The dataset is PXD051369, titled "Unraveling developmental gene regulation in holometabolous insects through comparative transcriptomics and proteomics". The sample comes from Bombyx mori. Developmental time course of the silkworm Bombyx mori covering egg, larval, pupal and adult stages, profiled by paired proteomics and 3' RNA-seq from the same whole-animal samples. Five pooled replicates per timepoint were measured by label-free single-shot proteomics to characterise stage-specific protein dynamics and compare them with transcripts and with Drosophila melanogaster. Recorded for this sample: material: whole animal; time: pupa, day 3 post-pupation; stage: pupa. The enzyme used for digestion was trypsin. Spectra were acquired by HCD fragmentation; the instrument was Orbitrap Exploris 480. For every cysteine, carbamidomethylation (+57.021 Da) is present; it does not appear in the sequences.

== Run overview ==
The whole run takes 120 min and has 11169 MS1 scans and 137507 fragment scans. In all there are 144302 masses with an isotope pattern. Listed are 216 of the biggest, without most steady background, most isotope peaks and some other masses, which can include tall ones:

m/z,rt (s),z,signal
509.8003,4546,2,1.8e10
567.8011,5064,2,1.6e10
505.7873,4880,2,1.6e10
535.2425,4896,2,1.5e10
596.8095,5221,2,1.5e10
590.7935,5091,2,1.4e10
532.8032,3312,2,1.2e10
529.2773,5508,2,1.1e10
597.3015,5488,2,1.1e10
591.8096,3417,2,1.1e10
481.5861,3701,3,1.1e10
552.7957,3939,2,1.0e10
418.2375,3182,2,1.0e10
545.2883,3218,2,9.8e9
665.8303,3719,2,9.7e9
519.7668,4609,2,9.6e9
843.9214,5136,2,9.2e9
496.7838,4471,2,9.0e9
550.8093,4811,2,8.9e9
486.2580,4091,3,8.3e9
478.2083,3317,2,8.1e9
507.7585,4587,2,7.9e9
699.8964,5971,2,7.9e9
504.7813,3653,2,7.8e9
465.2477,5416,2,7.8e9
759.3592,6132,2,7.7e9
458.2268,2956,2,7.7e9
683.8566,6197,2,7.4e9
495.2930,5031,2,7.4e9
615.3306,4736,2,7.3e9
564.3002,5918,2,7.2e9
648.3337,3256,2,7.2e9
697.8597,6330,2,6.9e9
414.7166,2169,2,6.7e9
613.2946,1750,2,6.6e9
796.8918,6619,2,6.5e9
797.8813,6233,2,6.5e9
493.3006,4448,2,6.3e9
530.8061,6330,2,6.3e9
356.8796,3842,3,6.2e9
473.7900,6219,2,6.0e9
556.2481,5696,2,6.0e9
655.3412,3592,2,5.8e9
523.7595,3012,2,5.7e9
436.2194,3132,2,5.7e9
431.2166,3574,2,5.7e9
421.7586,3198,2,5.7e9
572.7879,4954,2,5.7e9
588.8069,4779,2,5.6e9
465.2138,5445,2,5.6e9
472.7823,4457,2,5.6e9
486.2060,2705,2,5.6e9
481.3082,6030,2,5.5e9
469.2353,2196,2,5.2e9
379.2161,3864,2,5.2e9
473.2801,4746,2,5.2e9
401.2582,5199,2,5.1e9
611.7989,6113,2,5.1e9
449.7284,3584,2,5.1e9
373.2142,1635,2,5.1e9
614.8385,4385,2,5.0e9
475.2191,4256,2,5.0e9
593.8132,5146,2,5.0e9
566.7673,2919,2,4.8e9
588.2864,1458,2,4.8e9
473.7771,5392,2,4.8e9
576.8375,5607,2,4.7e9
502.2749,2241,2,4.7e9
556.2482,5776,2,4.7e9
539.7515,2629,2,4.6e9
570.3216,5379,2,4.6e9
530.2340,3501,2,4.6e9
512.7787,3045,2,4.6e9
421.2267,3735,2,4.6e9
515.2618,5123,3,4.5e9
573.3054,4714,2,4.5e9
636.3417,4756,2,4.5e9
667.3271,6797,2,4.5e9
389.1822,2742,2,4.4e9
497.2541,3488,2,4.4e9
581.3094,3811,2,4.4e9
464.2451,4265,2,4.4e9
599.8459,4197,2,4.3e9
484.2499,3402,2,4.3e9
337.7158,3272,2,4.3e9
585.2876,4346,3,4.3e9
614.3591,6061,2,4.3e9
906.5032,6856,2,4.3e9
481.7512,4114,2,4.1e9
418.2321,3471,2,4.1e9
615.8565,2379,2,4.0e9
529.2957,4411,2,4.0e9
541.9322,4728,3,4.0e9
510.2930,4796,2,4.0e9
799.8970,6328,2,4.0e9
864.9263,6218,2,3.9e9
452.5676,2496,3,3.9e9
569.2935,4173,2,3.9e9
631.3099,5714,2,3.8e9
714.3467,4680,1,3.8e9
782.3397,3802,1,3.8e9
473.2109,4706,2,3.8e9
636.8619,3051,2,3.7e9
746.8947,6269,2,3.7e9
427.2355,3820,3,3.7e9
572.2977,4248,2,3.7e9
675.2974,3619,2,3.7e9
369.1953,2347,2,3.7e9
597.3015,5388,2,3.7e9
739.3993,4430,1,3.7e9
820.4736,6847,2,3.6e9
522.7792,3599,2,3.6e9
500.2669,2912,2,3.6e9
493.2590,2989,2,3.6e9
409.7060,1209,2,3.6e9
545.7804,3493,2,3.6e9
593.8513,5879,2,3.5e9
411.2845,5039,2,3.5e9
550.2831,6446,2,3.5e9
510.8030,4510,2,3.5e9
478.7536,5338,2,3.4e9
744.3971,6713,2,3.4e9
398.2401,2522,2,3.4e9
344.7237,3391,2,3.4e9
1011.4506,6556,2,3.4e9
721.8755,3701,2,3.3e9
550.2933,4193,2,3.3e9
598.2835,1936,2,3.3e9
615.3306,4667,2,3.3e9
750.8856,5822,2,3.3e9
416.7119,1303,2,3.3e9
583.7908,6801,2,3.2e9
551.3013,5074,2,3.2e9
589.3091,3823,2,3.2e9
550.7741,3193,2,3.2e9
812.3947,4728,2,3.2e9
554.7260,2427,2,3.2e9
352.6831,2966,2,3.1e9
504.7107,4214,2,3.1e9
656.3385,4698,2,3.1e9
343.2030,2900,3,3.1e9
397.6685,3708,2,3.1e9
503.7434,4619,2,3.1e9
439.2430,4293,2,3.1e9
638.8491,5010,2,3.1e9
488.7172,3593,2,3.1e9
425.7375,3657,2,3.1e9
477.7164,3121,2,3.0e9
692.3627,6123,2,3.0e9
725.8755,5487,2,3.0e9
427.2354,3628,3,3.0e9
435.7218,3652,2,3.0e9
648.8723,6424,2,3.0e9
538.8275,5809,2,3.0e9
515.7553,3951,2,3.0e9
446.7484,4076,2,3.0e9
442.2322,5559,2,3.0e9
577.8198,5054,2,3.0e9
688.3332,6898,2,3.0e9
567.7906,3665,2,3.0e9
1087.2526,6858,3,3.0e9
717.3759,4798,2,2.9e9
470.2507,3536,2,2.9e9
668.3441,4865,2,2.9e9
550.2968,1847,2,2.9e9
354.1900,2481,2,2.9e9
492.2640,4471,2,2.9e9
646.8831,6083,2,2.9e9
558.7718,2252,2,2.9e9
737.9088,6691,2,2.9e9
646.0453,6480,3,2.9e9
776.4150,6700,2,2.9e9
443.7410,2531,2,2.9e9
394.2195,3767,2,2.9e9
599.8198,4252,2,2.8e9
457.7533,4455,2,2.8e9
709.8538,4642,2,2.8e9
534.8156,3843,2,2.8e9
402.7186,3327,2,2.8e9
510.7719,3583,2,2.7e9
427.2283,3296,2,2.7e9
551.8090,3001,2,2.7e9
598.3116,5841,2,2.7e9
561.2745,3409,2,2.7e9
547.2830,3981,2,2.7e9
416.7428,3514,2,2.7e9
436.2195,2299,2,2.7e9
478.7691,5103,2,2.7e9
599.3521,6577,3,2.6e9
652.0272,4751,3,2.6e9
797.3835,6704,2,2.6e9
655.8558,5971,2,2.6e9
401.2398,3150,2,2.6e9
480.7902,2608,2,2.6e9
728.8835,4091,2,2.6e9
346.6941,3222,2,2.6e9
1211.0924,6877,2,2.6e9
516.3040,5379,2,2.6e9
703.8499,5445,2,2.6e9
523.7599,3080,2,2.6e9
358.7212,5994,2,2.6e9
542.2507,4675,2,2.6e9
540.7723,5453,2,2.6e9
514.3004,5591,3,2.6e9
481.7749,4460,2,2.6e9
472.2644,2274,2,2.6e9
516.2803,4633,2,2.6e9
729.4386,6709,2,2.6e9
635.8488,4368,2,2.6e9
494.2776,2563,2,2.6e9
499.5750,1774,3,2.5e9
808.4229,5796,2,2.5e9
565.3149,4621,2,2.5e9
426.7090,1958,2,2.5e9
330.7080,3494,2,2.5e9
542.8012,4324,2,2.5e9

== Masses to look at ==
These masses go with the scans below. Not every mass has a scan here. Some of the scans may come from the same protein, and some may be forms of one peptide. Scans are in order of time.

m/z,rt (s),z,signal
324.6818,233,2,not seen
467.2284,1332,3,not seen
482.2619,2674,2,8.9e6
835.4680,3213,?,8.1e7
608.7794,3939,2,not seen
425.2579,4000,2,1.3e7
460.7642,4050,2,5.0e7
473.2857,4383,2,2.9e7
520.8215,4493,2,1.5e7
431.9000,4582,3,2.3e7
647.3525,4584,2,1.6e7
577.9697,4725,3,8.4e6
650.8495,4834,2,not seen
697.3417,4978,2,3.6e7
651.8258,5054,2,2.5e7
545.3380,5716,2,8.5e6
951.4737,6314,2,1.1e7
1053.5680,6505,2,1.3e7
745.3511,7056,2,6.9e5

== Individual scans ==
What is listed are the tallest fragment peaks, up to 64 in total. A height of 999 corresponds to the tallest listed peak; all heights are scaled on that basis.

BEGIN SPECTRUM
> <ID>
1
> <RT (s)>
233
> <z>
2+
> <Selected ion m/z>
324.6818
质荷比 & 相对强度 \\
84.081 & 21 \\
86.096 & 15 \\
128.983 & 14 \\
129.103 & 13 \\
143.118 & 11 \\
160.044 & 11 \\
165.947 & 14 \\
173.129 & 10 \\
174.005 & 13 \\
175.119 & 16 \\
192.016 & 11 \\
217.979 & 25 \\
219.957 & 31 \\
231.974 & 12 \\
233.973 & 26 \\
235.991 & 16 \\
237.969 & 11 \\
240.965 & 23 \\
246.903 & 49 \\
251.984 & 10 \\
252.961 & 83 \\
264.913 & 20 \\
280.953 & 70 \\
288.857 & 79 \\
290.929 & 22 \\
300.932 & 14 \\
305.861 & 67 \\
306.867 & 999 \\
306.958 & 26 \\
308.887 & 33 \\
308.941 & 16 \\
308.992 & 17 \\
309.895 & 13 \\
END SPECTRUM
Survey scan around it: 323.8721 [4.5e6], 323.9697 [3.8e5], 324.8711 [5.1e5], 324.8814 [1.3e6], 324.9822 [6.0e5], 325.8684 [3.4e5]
Assignment: unknown

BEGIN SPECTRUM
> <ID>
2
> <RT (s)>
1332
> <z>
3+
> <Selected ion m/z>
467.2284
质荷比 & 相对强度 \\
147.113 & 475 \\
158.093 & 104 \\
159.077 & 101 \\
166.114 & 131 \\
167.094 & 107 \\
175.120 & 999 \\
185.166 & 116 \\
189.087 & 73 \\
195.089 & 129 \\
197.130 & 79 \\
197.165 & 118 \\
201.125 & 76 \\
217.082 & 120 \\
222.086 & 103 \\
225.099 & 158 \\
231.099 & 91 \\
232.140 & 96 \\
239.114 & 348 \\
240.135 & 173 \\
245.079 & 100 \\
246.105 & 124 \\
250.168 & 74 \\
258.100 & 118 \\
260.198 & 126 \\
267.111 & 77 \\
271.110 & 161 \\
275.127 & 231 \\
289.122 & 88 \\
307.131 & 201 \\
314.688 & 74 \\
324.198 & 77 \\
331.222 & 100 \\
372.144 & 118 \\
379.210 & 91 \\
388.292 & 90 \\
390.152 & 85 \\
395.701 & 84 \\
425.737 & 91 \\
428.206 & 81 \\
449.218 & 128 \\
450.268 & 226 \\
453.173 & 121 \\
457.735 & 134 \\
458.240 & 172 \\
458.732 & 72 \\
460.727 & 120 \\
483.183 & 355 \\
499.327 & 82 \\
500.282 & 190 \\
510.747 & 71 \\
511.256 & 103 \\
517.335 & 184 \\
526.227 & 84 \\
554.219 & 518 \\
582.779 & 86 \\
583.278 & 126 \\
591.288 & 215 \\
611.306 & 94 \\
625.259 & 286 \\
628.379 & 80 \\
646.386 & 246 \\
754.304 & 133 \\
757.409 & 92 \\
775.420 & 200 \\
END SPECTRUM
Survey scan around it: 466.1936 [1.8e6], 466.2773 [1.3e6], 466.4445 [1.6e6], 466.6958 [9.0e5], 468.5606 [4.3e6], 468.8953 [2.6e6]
Assignment: THEDAAEEEKLK [99%]
From: UDP-xylose and UDP-N-acetylglucosamine transporter (A0A8R1WIQ2)
Assigned peaks:
147.113  y1
260.198  y2
388.292  y3
517.335  y4
775.420  y6
239.114  b2
483.183  b4
554.219  b5
625.259  b6
754.304  b7
499.327  y4-H2O
250.168  y4-H2O^2
314.688  y5-H2O^2
757.409  y6-H2O
379.210  y6-H2O^2
526.227  a5
453.173  int. HEDA

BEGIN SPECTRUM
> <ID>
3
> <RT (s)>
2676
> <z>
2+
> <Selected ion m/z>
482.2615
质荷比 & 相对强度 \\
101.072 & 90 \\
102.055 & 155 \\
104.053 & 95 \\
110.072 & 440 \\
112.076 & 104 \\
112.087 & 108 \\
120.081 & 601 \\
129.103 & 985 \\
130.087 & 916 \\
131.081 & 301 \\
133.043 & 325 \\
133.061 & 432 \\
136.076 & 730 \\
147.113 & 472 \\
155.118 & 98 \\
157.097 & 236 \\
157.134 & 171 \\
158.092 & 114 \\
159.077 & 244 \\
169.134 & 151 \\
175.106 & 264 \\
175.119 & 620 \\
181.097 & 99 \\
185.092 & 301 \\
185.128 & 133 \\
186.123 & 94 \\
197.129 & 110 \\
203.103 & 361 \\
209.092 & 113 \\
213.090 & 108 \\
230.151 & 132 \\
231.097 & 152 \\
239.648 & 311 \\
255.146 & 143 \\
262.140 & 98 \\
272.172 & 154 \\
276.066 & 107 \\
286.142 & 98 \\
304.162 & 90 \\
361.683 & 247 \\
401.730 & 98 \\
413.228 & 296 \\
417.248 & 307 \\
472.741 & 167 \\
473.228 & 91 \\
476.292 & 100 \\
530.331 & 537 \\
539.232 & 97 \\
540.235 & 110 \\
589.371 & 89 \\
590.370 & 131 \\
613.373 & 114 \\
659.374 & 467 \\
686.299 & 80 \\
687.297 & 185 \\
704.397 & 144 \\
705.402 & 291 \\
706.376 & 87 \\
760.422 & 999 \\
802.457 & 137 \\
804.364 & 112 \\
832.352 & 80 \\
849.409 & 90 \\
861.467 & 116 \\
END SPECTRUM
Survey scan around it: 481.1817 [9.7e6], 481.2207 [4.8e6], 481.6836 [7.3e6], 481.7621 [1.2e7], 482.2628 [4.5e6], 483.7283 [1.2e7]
Assignment: TTTEILER with an M+1 precursor [99%]
From: Endoplasmic reticulum junction formation protein lunapark (A0A8R2R579)
Assigned peaks:
175.119  y1
304.162  y2
417.248  y3
530.331  y4
659.374  y5
760.422  y6
861.467  y7
203.103  b2
158.092  y1-NH3
185.092  b2-H2O
286.142  b3-H2O
175.106  a2
102.055  imm E
112.087  imm R-NH3

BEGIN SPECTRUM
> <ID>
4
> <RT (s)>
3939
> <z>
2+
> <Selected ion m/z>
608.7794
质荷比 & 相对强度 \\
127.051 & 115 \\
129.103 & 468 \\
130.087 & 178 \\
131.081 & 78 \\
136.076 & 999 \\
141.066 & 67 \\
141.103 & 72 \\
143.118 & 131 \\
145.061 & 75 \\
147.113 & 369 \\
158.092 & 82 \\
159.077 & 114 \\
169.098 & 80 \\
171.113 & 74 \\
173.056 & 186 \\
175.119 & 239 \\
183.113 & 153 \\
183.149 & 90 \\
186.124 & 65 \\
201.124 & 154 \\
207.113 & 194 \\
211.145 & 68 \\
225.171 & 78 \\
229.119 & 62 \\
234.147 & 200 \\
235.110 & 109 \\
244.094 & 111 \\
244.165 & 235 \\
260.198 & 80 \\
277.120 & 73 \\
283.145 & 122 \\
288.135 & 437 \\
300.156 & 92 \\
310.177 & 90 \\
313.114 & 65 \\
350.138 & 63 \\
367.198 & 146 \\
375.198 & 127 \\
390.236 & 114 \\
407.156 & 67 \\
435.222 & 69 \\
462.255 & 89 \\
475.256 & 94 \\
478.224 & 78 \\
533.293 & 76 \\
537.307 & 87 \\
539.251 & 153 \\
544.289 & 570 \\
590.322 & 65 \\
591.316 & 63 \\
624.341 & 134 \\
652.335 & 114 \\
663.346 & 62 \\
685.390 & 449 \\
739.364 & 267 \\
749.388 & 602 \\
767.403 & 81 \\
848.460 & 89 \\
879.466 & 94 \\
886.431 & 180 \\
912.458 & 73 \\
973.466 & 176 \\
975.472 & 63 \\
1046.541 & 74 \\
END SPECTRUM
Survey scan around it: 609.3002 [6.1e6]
Assignment: GDASFDSFGVSK [99%]
From: Transcription initiation factor IIB (A0A8R1WIU3)
Assigned peaks:
147.113  y1
234.147  y2
390.236  y4
537.307  y5
624.341  y6
739.364  y7
886.431  y8
973.466  y9
173.056  b2
244.094  b3
129.103  y1-H2O
130.087  y1-NH3
313.114  b4-H2O
145.061  a2
350.138  int. SFD
407.156  int. DSFG
Probably co-isolated: GTFYPLTGM[+15.9949]SK [z=2] - b2 159.077, y5 539.251, y6 652.335, y7 749.388, y8 912.458

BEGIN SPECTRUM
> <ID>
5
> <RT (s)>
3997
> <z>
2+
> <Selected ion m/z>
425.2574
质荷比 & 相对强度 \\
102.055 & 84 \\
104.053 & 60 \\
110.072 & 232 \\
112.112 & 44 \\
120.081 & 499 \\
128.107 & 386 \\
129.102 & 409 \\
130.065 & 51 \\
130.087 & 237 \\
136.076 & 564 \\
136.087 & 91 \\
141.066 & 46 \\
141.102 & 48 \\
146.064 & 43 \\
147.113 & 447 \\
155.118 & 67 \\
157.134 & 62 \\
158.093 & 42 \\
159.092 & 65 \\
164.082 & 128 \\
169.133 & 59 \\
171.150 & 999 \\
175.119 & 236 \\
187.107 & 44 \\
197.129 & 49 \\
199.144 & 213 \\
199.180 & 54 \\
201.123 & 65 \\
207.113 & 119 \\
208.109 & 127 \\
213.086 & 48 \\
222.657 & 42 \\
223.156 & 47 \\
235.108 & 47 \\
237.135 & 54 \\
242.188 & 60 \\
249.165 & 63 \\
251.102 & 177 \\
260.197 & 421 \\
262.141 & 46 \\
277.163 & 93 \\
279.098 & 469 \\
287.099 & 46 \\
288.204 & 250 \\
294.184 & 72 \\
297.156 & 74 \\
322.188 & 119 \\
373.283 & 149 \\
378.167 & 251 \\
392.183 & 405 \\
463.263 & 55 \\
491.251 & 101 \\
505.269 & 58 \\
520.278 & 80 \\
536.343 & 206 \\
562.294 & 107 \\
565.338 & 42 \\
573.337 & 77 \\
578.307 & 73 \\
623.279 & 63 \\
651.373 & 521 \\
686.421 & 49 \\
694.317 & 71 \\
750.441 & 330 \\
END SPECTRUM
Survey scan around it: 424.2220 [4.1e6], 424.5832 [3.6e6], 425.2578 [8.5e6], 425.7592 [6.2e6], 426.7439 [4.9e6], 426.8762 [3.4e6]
Assignment: VVDYLLK [99%]
From: Endoplasmic reticulum junction formation protein lunapark (A0A8R2R579)
Assigned peaks:
147.113  y1
260.197  y2
373.283  y3
536.343  y4
651.373  y5
750.441  y6
199.144  b2
129.102  y1-H2O
130.087  y1-NH3
242.188  y2-H2O
171.150  a2
378.167  int. VDY
392.183  int. DYL
491.251  int. VDYL
505.269  int. DYLL
136.076  imm Y

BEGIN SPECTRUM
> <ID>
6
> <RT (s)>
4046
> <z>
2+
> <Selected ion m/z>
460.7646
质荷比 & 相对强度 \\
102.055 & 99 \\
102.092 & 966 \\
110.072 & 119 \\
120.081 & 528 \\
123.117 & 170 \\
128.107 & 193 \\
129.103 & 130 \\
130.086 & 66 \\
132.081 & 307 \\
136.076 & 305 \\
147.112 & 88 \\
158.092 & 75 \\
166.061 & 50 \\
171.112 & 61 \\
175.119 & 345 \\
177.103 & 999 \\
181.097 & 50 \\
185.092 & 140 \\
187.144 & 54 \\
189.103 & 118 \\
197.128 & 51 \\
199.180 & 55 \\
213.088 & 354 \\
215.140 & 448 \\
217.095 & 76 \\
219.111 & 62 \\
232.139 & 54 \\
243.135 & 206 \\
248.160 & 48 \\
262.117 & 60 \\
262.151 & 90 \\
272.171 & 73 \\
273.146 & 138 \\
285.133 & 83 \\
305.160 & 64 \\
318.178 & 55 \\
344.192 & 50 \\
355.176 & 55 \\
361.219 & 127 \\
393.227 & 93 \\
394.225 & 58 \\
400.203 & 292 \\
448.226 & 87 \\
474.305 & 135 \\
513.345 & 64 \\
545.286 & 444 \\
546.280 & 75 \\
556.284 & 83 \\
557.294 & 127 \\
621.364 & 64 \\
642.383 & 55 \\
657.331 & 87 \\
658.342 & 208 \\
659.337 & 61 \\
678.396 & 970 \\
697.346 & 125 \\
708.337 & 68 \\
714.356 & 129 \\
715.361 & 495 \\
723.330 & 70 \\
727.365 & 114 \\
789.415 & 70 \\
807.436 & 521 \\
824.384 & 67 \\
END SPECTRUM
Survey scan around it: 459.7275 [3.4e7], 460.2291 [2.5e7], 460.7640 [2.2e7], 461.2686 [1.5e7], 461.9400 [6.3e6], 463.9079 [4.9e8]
Assignment: IEGFIVSR [99%]
From: Prostaglandin reductase 1 (A0A8R2R561)
Assigned peaks:
175.119  y1
262.151  y2
361.219  y3
474.305  y4
678.396  y6
807.436  y7
243.135  b2
158.092  y1-NH3
344.192  y3-NH3
215.140  a2
102.055  imm E
120.081  imm F

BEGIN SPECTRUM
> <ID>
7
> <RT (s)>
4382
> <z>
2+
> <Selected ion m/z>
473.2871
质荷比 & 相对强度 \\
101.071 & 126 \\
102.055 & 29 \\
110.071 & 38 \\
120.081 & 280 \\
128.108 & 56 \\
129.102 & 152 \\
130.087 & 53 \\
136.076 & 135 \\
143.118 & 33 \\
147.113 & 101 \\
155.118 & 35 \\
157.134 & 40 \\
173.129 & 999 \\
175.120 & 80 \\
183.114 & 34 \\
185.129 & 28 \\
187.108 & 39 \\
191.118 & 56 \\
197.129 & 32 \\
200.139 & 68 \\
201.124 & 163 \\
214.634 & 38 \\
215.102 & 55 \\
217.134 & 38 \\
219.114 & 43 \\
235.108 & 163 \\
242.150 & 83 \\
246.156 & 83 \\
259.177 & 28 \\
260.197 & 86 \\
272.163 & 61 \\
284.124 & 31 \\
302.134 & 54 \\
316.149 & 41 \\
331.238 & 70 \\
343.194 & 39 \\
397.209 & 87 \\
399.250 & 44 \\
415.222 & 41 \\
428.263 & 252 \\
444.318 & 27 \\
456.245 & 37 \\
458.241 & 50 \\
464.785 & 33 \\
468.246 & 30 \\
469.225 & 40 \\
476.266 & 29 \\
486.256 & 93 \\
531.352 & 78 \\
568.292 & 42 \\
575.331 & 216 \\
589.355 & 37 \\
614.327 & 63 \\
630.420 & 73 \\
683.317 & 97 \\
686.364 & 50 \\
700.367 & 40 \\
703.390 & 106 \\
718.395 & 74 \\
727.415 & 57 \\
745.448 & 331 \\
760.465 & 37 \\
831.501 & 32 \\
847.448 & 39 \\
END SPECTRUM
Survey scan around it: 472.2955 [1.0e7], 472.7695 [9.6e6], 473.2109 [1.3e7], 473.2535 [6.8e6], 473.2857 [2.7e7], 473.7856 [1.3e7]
Assignment: TVDVSLALK [99%]
From: Prostaglandin reductase 1 (A0A8R2R561)
Assigned peaks:
147.113  y1
260.197  y2
331.238  y3
444.318  y4
531.352  y5
630.420  y6
745.448  y7
201.124  b2
316.149  b3
415.222  b4
129.102  y1-H2O
130.087  y1-NH3
183.114  b2-H2O
397.209  b4-H2O
173.129  a2
272.163  int. SLA
284.124  int. DVS-H2O
302.134  int. DVS

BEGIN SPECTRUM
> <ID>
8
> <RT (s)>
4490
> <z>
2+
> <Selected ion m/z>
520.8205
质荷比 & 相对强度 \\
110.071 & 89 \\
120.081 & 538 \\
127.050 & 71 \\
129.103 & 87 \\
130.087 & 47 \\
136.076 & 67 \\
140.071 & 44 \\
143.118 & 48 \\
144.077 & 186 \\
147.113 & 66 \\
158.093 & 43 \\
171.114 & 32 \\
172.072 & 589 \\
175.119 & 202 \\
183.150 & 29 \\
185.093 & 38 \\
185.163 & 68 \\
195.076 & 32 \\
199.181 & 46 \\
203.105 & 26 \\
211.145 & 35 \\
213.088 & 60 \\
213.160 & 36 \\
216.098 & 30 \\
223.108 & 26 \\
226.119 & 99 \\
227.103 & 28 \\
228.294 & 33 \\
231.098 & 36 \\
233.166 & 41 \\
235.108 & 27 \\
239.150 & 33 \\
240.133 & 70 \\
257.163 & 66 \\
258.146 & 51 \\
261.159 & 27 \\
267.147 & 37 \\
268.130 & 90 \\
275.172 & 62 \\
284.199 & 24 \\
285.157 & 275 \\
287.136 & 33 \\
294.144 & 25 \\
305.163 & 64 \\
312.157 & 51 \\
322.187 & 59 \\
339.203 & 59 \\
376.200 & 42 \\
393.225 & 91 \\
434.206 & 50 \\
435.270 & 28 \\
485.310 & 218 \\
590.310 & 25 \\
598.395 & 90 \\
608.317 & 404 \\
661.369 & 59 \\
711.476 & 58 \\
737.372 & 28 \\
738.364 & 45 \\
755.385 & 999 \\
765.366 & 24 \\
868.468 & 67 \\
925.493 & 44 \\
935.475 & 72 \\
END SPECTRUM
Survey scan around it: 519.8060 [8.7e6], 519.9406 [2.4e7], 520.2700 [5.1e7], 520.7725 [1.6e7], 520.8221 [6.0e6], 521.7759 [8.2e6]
Assignment: ETVILPIQK [90%]
From: AAA+ ATPase domain-containing protein (A0A8R1WFX0)
Assigned peaks:
147.113  y1
275.172  y2
485.310  y4
598.395  y5
711.476  y6
231.098  b2
129.103  y1-H2O
130.087  y1-NH3
257.163  y2-H2O
258.146  y2-NH3
213.088  b2-H2O
312.157  b3-H2O
203.105  a2
Probably co-isolated: NGIFSQAFR [z=2] - b2 172.072, y1 175.119, b3 285.157, y2 322.187, y3 393.225, y5 608.317, y6 755.385, y7 868.468, y8 925.493

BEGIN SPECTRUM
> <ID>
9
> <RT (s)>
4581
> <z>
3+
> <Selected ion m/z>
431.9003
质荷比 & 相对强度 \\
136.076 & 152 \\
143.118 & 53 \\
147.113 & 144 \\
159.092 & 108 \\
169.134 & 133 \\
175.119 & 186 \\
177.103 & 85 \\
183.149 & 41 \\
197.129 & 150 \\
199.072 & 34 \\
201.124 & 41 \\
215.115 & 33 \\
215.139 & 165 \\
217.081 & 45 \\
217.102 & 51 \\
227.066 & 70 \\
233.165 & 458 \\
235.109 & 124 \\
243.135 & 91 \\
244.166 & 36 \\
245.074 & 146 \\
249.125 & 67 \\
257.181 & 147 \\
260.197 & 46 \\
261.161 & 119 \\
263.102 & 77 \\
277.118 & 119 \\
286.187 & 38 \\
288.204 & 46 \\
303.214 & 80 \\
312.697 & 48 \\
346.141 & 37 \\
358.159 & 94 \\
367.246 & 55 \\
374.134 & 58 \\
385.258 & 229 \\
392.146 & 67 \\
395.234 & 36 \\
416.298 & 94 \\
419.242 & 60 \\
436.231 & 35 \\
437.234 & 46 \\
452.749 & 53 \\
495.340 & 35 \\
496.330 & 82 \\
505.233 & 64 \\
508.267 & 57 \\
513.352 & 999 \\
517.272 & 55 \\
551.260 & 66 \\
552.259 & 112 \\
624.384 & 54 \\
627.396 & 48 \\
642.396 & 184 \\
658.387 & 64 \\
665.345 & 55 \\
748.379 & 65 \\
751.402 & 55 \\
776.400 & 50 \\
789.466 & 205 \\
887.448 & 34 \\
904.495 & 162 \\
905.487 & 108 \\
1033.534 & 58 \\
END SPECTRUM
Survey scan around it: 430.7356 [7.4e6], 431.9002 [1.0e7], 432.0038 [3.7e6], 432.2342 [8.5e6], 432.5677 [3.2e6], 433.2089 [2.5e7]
Assignment: FLEDFEPIRK [99%]
From: Vacuolar protein sorting 37B (732929, Q1HQ35)
Assigned peaks:
147.113  y1
303.214  y2
416.298  y3
513.352  y4
257.181  y4^2
642.396  y5
789.466  y6
395.234  y6^2
904.495  y7
452.749  y7^2
1033.534  y8
517.272  y8^2
261.161  b2
505.233  b4
286.187  y2-NH3
495.340  y4-H2O
496.330  y4-NH3
624.384  y5-H2O
312.697  y5-H2O^2
508.267  y8-H2O^2
233.165  a2
215.139  int. LE-CO
235.109  int. DF-CO
243.135  int. LE
249.125  int. FE-CO
263.102  int. DF
277.118  int. FE
367.246  int. PIR
374.134  int. EDF-H2O
392.146  int. EDF

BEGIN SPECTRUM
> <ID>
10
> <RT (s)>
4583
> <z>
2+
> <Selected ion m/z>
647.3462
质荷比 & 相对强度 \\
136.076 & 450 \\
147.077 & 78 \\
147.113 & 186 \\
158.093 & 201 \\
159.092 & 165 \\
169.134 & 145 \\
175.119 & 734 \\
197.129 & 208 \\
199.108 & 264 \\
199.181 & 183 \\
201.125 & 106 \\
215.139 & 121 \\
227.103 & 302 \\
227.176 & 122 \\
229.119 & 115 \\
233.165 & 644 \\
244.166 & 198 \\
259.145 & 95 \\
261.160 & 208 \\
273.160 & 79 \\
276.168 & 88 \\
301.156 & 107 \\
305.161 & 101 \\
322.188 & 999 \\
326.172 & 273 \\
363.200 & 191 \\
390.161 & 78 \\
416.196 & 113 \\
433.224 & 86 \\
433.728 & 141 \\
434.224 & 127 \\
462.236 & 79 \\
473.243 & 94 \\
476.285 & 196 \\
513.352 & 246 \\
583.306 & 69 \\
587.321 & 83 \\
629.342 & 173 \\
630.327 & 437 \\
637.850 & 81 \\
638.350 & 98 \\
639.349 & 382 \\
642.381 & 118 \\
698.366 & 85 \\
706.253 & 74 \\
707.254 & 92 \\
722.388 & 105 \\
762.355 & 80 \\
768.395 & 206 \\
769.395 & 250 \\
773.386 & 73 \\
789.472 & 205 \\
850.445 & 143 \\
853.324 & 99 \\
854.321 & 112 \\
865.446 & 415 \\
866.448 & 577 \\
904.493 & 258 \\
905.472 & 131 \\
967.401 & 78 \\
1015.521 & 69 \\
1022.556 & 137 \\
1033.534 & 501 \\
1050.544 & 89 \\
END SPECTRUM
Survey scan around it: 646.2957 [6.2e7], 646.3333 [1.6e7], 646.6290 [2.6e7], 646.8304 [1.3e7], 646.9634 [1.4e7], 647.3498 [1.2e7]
The same neutral mass as scan 9, at another charge and at about the same time. The peaks in common include that scan's b2, y1, y4, y6, y7 and y8.
Assignment: FLEDFEPIRK [99%]
From: Vacuolar protein sorting 37B (732929, Q1HQ35)
Assigned peaks:
147.113  y1
513.352  y4
789.472  y6
904.493  y7
1033.534  y8
261.160  b2
1015.521  y8-H2O
233.165  a2
638.350  prec-H2O^2

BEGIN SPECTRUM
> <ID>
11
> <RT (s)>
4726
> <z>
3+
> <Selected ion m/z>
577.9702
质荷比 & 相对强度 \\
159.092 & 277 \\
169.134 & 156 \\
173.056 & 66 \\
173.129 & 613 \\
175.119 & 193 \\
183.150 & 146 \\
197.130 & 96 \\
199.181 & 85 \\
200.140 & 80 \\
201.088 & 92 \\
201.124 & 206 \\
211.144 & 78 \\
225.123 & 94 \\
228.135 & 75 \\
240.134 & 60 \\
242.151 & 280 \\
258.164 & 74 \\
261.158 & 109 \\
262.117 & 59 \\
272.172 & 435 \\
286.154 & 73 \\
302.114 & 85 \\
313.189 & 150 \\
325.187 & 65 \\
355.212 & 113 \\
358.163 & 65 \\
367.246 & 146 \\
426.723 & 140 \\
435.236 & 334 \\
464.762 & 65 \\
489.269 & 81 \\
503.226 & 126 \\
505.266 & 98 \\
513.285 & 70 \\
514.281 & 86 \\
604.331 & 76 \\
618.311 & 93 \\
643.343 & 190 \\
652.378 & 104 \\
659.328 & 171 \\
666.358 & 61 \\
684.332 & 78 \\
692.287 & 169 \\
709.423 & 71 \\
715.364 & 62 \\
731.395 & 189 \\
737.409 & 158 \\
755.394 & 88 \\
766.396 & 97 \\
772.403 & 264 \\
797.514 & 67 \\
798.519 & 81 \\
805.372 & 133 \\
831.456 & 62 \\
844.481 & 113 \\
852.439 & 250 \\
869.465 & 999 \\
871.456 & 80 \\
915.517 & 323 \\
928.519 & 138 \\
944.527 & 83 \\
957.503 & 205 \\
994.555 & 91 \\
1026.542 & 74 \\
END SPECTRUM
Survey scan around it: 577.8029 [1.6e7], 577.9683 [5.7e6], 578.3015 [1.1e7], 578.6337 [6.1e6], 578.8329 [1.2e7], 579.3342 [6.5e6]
Assignment: SLAEFNLGKEPELER [90%]
From: Vacuolar protein sorting 37B (732929, Q1HQ35)
Assigned peaks:
175.119  y1
643.343  y5
957.503  y8
666.358  y11^2
766.396  y13^2
201.124  b2
286.154  y2-H2O
173.129  a2
Probably co-isolated: LQAILEDLNK [z=2] - b2 242.151, y2 261.158, b3 313.189, y4 489.269, y5 618.311, y6 731.395, y7 844.481, y8 915.517

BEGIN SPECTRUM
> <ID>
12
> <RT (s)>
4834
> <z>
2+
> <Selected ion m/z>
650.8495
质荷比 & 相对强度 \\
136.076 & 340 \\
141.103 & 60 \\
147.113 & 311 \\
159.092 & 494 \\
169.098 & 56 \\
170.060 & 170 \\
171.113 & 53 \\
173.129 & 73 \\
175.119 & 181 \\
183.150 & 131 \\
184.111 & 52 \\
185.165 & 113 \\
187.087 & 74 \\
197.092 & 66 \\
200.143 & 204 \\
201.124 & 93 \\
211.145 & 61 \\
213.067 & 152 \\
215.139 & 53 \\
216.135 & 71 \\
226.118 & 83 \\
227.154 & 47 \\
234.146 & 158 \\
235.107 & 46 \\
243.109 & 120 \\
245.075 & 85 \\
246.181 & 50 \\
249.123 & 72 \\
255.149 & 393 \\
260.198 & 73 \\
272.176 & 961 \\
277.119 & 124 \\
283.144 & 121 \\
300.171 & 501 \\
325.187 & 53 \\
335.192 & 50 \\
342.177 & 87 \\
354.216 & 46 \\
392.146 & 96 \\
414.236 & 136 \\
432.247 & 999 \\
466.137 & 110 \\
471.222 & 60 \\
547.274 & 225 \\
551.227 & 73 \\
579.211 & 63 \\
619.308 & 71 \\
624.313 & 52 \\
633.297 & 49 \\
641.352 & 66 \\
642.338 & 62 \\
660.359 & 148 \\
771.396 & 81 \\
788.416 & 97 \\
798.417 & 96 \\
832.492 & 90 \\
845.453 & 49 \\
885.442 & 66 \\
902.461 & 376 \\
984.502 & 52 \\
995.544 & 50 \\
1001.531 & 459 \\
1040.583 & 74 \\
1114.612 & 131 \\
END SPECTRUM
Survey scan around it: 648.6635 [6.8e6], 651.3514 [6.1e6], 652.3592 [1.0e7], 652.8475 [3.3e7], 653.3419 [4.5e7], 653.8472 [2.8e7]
Assignment: WLVNQIDPTSK [99%]
From: AAA+ ATPase domain-containing protein (A0A8R1WFX0)
Assigned peaks:
147.113  y1
234.146  y2
335.192  y3
432.247  y4
547.274  y5
660.359  y6
788.416  y7
902.461  y8
1001.531  y9
1114.612  y10
300.171  b2
216.135  y2-H2O
414.236  y4-H2O
771.396  y7-NH3
885.442  y8-NH3
984.502  y9-NH3
624.313  b5-NH3
272.176  a2
642.338  prec-NH3^2
243.109  int. NQ
342.177  int. VNQ
471.222  int. NQID
159.092  imm W

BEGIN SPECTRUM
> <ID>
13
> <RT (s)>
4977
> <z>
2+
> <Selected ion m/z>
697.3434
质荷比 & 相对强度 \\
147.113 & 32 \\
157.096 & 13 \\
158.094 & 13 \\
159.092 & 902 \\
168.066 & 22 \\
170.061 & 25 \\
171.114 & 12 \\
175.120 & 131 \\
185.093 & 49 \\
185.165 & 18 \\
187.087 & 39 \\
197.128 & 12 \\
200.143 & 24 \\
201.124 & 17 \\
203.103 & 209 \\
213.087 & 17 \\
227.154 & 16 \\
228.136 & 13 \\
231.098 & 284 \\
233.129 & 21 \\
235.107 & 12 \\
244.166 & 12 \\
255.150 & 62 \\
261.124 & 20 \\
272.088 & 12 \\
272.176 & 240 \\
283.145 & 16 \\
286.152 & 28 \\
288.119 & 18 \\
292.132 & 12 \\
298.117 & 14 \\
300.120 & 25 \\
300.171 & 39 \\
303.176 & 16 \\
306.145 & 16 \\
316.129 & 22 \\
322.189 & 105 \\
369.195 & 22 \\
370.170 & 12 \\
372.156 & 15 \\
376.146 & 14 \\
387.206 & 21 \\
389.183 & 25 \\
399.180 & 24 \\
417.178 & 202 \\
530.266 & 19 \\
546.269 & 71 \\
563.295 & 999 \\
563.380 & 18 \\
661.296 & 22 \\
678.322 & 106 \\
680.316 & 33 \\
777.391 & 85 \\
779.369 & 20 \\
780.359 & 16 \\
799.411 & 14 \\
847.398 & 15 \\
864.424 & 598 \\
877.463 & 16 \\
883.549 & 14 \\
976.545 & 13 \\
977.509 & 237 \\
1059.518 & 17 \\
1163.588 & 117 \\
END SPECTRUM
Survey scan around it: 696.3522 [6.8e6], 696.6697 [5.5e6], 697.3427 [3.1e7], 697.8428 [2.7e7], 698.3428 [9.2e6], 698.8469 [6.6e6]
Assignment: TEWISVDPYQR [99%]
From: Prostaglandin reductase 1 (A0A8R2R561)
Assigned peaks:
175.120  y1
303.176  y2
563.295  y4
678.322  y5
777.391  y6
864.424  y7
977.509  y8
1163.588  y9
231.098  b2
417.178  b3
530.266  b4
158.094  y1-NH3
286.152  y2-NH3
546.269  y4-NH3
661.296  y5-NH3
847.398  y7-NH3
213.087  b2-H2O
203.103  a2
389.183  a3
201.124  int. IS
233.129  int. PY-CO
261.124  int. PY
272.176  int. WI-CO
292.132  int. YQ
298.117  int. EW-H2O
300.171  int. WI
316.129  int. EW
369.195  int. WIS-H2O
387.206  int. WIS
159.092  imm W

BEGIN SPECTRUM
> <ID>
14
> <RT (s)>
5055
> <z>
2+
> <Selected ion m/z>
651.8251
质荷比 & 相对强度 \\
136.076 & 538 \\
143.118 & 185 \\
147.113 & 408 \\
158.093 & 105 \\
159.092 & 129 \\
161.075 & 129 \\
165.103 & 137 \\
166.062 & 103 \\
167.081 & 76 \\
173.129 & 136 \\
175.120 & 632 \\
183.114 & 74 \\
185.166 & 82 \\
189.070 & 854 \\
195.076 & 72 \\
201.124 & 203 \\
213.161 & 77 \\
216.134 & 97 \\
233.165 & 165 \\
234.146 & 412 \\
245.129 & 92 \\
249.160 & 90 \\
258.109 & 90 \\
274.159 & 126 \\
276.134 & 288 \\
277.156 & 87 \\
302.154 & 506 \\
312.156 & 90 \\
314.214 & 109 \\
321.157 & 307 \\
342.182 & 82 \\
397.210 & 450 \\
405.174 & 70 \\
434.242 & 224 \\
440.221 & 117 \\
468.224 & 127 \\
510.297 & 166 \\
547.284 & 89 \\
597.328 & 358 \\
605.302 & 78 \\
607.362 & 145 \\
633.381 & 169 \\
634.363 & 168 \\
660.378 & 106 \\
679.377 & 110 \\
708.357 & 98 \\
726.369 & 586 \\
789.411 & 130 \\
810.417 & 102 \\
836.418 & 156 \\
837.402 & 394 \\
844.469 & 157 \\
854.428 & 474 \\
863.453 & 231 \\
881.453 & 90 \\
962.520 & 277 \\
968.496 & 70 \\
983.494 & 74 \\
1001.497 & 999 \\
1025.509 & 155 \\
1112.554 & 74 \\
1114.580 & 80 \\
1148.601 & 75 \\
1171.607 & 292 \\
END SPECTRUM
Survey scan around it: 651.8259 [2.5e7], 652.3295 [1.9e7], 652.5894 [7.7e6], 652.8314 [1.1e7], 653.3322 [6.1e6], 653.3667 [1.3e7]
Assignment: MGIFQESLYSK [99%]
From: UDP-xylose and UDP-N-acetylglucosamine transporter (A0A8R1WIQ2)
Assigned peaks:
147.113  y1
234.146  y2
397.210  y3
510.297  y4
597.328  y5
726.369  y6
854.428  y7
1001.497  y8
1114.580  y9
1171.607  y10
189.070  b2
302.154  b3
216.134  y2-H2O
708.357  y6-H2O
836.418  y7-H2O
837.402  y7-NH3
983.494  y8-H2O
161.075  a2
274.159  a3
173.129  int. SL-CO
183.114  int. SL-H2O
201.124  int. SL
249.160  int. LY-CO
258.109  int. QE
276.134  int. FQ
277.156  int. LY
136.076  imm Y

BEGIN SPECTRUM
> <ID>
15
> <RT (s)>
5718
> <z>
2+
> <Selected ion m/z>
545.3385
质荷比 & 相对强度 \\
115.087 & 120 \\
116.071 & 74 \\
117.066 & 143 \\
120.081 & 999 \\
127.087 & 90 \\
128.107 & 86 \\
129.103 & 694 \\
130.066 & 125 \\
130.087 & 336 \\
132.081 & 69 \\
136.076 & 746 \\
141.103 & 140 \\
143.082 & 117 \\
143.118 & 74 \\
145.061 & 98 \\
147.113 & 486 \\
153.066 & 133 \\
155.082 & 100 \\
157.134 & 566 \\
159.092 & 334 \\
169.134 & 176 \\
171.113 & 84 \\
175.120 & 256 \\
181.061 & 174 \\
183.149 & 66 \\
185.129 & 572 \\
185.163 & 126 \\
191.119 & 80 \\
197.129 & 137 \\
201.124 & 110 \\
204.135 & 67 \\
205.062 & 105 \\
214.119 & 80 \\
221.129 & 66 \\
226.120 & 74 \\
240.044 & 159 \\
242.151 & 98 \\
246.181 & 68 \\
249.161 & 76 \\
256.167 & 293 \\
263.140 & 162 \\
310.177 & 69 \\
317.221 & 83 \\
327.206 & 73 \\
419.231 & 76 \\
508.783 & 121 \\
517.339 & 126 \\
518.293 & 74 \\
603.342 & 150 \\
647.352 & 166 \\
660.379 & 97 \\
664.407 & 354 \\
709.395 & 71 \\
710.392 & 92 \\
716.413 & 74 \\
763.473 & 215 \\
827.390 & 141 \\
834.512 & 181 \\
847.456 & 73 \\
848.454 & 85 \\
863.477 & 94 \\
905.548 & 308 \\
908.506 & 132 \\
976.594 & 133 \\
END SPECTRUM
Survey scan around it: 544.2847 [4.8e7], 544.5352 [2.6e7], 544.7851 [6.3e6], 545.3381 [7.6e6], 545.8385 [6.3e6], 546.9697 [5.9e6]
Assignment: LAAAVFSLAVK [99%]
From: AAA+ ATPase domain-containing protein (A0A8R1WFX0)
Assigned peaks:
147.113  y1
246.181  y2
317.221  y3
517.339  y5
664.407  y6
763.473  y7
834.512  y8
905.548  y9
976.594  y10
185.129  b2
256.167  b3
327.206  b4
660.379  b7
129.103  y1-H2O
130.087  y1-NH3
157.134  a2
115.087  int. AA-CO
143.082  int. AA
143.118  int. AV-CO
171.113  int. AV
201.124  int. SL
214.119  int. AAA
242.151  int. AAV
419.231  int. FSLA
120.081  imm F

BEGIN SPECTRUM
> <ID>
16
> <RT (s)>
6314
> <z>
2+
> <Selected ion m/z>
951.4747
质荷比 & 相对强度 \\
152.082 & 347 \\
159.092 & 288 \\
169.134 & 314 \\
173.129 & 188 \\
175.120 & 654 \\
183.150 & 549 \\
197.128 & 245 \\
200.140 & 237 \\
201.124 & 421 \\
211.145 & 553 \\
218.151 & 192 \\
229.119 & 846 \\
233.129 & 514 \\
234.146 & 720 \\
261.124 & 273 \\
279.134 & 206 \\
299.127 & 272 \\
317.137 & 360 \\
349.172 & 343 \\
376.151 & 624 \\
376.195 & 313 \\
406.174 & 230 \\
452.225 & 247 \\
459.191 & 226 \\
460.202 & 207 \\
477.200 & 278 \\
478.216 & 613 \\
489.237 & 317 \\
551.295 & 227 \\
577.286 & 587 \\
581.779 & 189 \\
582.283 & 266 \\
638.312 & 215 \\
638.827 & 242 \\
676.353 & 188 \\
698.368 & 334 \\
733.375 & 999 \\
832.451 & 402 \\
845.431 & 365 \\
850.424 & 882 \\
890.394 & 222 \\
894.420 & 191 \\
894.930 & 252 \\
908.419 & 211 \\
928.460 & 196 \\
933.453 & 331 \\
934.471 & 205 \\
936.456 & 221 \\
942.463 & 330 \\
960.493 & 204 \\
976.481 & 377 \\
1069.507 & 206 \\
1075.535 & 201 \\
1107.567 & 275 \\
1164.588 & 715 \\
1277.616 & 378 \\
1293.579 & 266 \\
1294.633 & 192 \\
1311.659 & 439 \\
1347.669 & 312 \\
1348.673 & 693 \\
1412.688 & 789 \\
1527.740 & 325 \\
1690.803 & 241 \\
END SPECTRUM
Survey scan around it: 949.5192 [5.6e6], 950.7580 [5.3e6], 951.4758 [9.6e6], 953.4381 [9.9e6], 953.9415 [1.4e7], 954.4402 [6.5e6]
Assignment: LPYDTFGFQVGVVEDSK with an M+1 precursor [99%]
From: Prostaglandin reductase 1 (A0A8R2R561)
Assigned peaks:
234.146  y2
349.172  y3
478.216  y4
577.286  y5
676.353  y6
733.375  y7
832.451  y8
960.493  y9
1107.567  y10
1164.588  y11
1311.659  y12
1412.688  y13
1527.740  y14
1690.803  y15
894.420  y16^2
211.145  b2
489.237  b4
1069.507  b9
460.202  y4-H2O
1294.633  y12-NH3
183.150  a2
942.463  prec-NH3^2
201.124  int. VE-CO
229.119  int. VE
233.129  int. PY-CO
261.124  int. PY
376.151  int. PYD
477.200  int. PYDT
894.930  y16^2 M+1

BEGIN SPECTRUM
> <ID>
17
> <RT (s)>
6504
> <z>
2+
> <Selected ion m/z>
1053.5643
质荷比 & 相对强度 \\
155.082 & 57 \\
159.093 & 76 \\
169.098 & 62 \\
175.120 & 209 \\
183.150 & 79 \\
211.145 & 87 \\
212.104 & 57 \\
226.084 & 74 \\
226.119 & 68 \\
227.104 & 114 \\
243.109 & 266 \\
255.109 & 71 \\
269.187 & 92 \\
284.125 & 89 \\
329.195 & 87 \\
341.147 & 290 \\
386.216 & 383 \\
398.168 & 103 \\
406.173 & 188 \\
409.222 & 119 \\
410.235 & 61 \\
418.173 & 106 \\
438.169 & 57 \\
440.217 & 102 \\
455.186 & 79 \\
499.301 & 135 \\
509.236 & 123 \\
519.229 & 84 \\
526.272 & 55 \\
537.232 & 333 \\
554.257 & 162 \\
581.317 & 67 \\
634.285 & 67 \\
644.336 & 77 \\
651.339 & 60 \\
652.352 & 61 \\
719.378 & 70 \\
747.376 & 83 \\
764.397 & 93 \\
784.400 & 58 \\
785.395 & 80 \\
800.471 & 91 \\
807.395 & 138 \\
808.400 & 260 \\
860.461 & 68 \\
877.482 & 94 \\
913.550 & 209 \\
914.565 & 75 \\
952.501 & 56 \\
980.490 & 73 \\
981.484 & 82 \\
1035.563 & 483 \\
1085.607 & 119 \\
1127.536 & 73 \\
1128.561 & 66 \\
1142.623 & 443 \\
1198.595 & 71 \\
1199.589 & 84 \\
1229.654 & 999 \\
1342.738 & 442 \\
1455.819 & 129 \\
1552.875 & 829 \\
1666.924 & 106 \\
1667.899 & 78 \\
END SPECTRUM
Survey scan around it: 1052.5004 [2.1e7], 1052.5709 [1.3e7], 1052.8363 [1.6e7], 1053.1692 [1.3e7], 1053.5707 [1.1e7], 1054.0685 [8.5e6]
Assignment: VGGPENPLLSGGDLSTIIGPGR [99%]
From: Transcription initiation factor IIB (A0A8R1WIU3)
Assigned peaks:
175.120  y1
329.195  y3
386.216  y4
499.301  y5
800.471  y8
913.550  y9
1085.607  y11
1142.623  y12
1229.654  y13
1342.738  y14
1455.819  y15
1552.875  y16
1666.924  y17
440.217  b5
554.257  b6
764.397  b8
877.482  b9
537.232  b6-NH3
634.285  b7-NH3
747.376  b8-NH3
860.461  b9-NH3
155.082  int. GP
183.150  int. PL-CO
211.145  int. PL
212.104  int. NP
227.104  int. PE
284.125  int. GPE
341.147  int. PEN
398.168  int. GPEN

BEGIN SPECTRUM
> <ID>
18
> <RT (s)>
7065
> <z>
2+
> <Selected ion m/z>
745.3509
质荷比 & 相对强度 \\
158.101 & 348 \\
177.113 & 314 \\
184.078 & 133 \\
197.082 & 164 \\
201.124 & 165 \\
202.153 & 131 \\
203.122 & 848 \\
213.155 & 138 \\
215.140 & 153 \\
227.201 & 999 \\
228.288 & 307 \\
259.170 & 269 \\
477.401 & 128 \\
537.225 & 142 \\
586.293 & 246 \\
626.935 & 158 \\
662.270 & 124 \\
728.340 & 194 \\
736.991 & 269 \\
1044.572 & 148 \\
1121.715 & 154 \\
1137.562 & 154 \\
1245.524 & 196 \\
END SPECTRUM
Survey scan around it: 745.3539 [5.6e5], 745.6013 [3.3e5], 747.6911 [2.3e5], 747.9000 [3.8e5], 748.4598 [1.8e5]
Assignment: no peptide assigned

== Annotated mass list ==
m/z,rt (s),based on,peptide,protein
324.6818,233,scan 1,unknown,-
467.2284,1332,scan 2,THEDAAEEEKLK,UDP-xylose and UDP-N-acetylglucosamine transporter (A0A8R1WIQ2)
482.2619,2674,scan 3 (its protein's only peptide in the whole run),TTTEILER with an M+1 precursor,Endoplasmic reticulum junction formation protein lunapark (A0A8R2R579) (rests on one peptide)
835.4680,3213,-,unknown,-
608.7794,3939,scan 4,GDASFDSFGVSK,Transcription initiation factor IIB (A0A8R1WIU3)
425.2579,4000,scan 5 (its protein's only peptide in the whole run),VVDYLLK,Endoplasmic reticulum junction formation protein lunapark (A0A8R2R579) (rests on one peptide)
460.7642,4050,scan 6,IEGFIVSR,Prostaglandin reductase 1 (A0A8R2R561)
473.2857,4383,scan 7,TVDVSLALK,Prostaglandin reductase 1 (A0A8R2R561)
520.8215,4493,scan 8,ETVILPIQK,AAA+ ATPase domain-containing protein (A0A8R1WFX0)
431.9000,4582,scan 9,FLEDFEPIRK,Vacuolar protein sorting 37B (Q1HQ35)
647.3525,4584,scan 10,FLEDFEPIRK,Vacuolar protein sorting 37B (Q1HQ35)
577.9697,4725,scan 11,SLAEFNLGKEPELER,Vacuolar protein sorting 37B (Q1HQ35)
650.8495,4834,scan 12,WLVNQIDPTSK,AAA+ ATPase domain-containing protein (A0A8R1WFX0)
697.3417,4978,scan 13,TEWISVDPYQR,Prostaglandin reductase 1 (A0A8R2R561)
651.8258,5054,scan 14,MGIFQESLYSK,UDP-xylose and UDP-N-acetylglucosamine transporter (A0A8R1WIQ2)
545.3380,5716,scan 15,LAAAVFSLAVK,AAA+ ATPase domain-containing protein (A0A8R1WFX0)
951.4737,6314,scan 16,LPYDTFGFQVGVVEDSK with an M+1 precursor,Prostaglandin reductase 1 (A0A8R2R561)
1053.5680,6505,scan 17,VGGPENPLLSGGDLSTIIGPGR,Transcription initiation factor IIB (A0A8R1WIU3)
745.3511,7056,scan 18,unknown,-

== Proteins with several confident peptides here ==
- Scans 2 and 14: 2 peptides of UDP-xylose and UDP-N-acetylglucosamine transporter (A0A8R1WIQ2). These scans cover residues 150-161 and 185-195 of its 335 residues.
- Scans 3 and 5: 2 peptides of Endoplasmic reticulum junction formation protein lunapark (A0A8R2R579). These scans cover residues 13-20 and 234-240 of its 360 residues.
- Scans 4 and 17: 2 peptides of Transcription initiation factor IIB (A0A8R1WIU3). These scans cover residues 88-121 of its 337 residues.
- Scans 6, 7, 13 and 16: 4 peptides of Prostaglandin reductase 1 (A0A8R2R561). These scans cover residues 41-51, 59-75, 206-214 and 279-286 of its 340 residues.
- Scans 8, 12 and 15: 3 peptides of AAA+ ATPase domain-containing protein (A0A8R1WFX0). These scans cover residues 32-42, 111-119 and 179-189 of its 382 residues.
- Scans 9, 10 and 11: 2 peptides of Vacuolar protein sorting 37B (732929, Q1HQ35). These scans cover residues 57-71 and 141-150 of its 216 residues.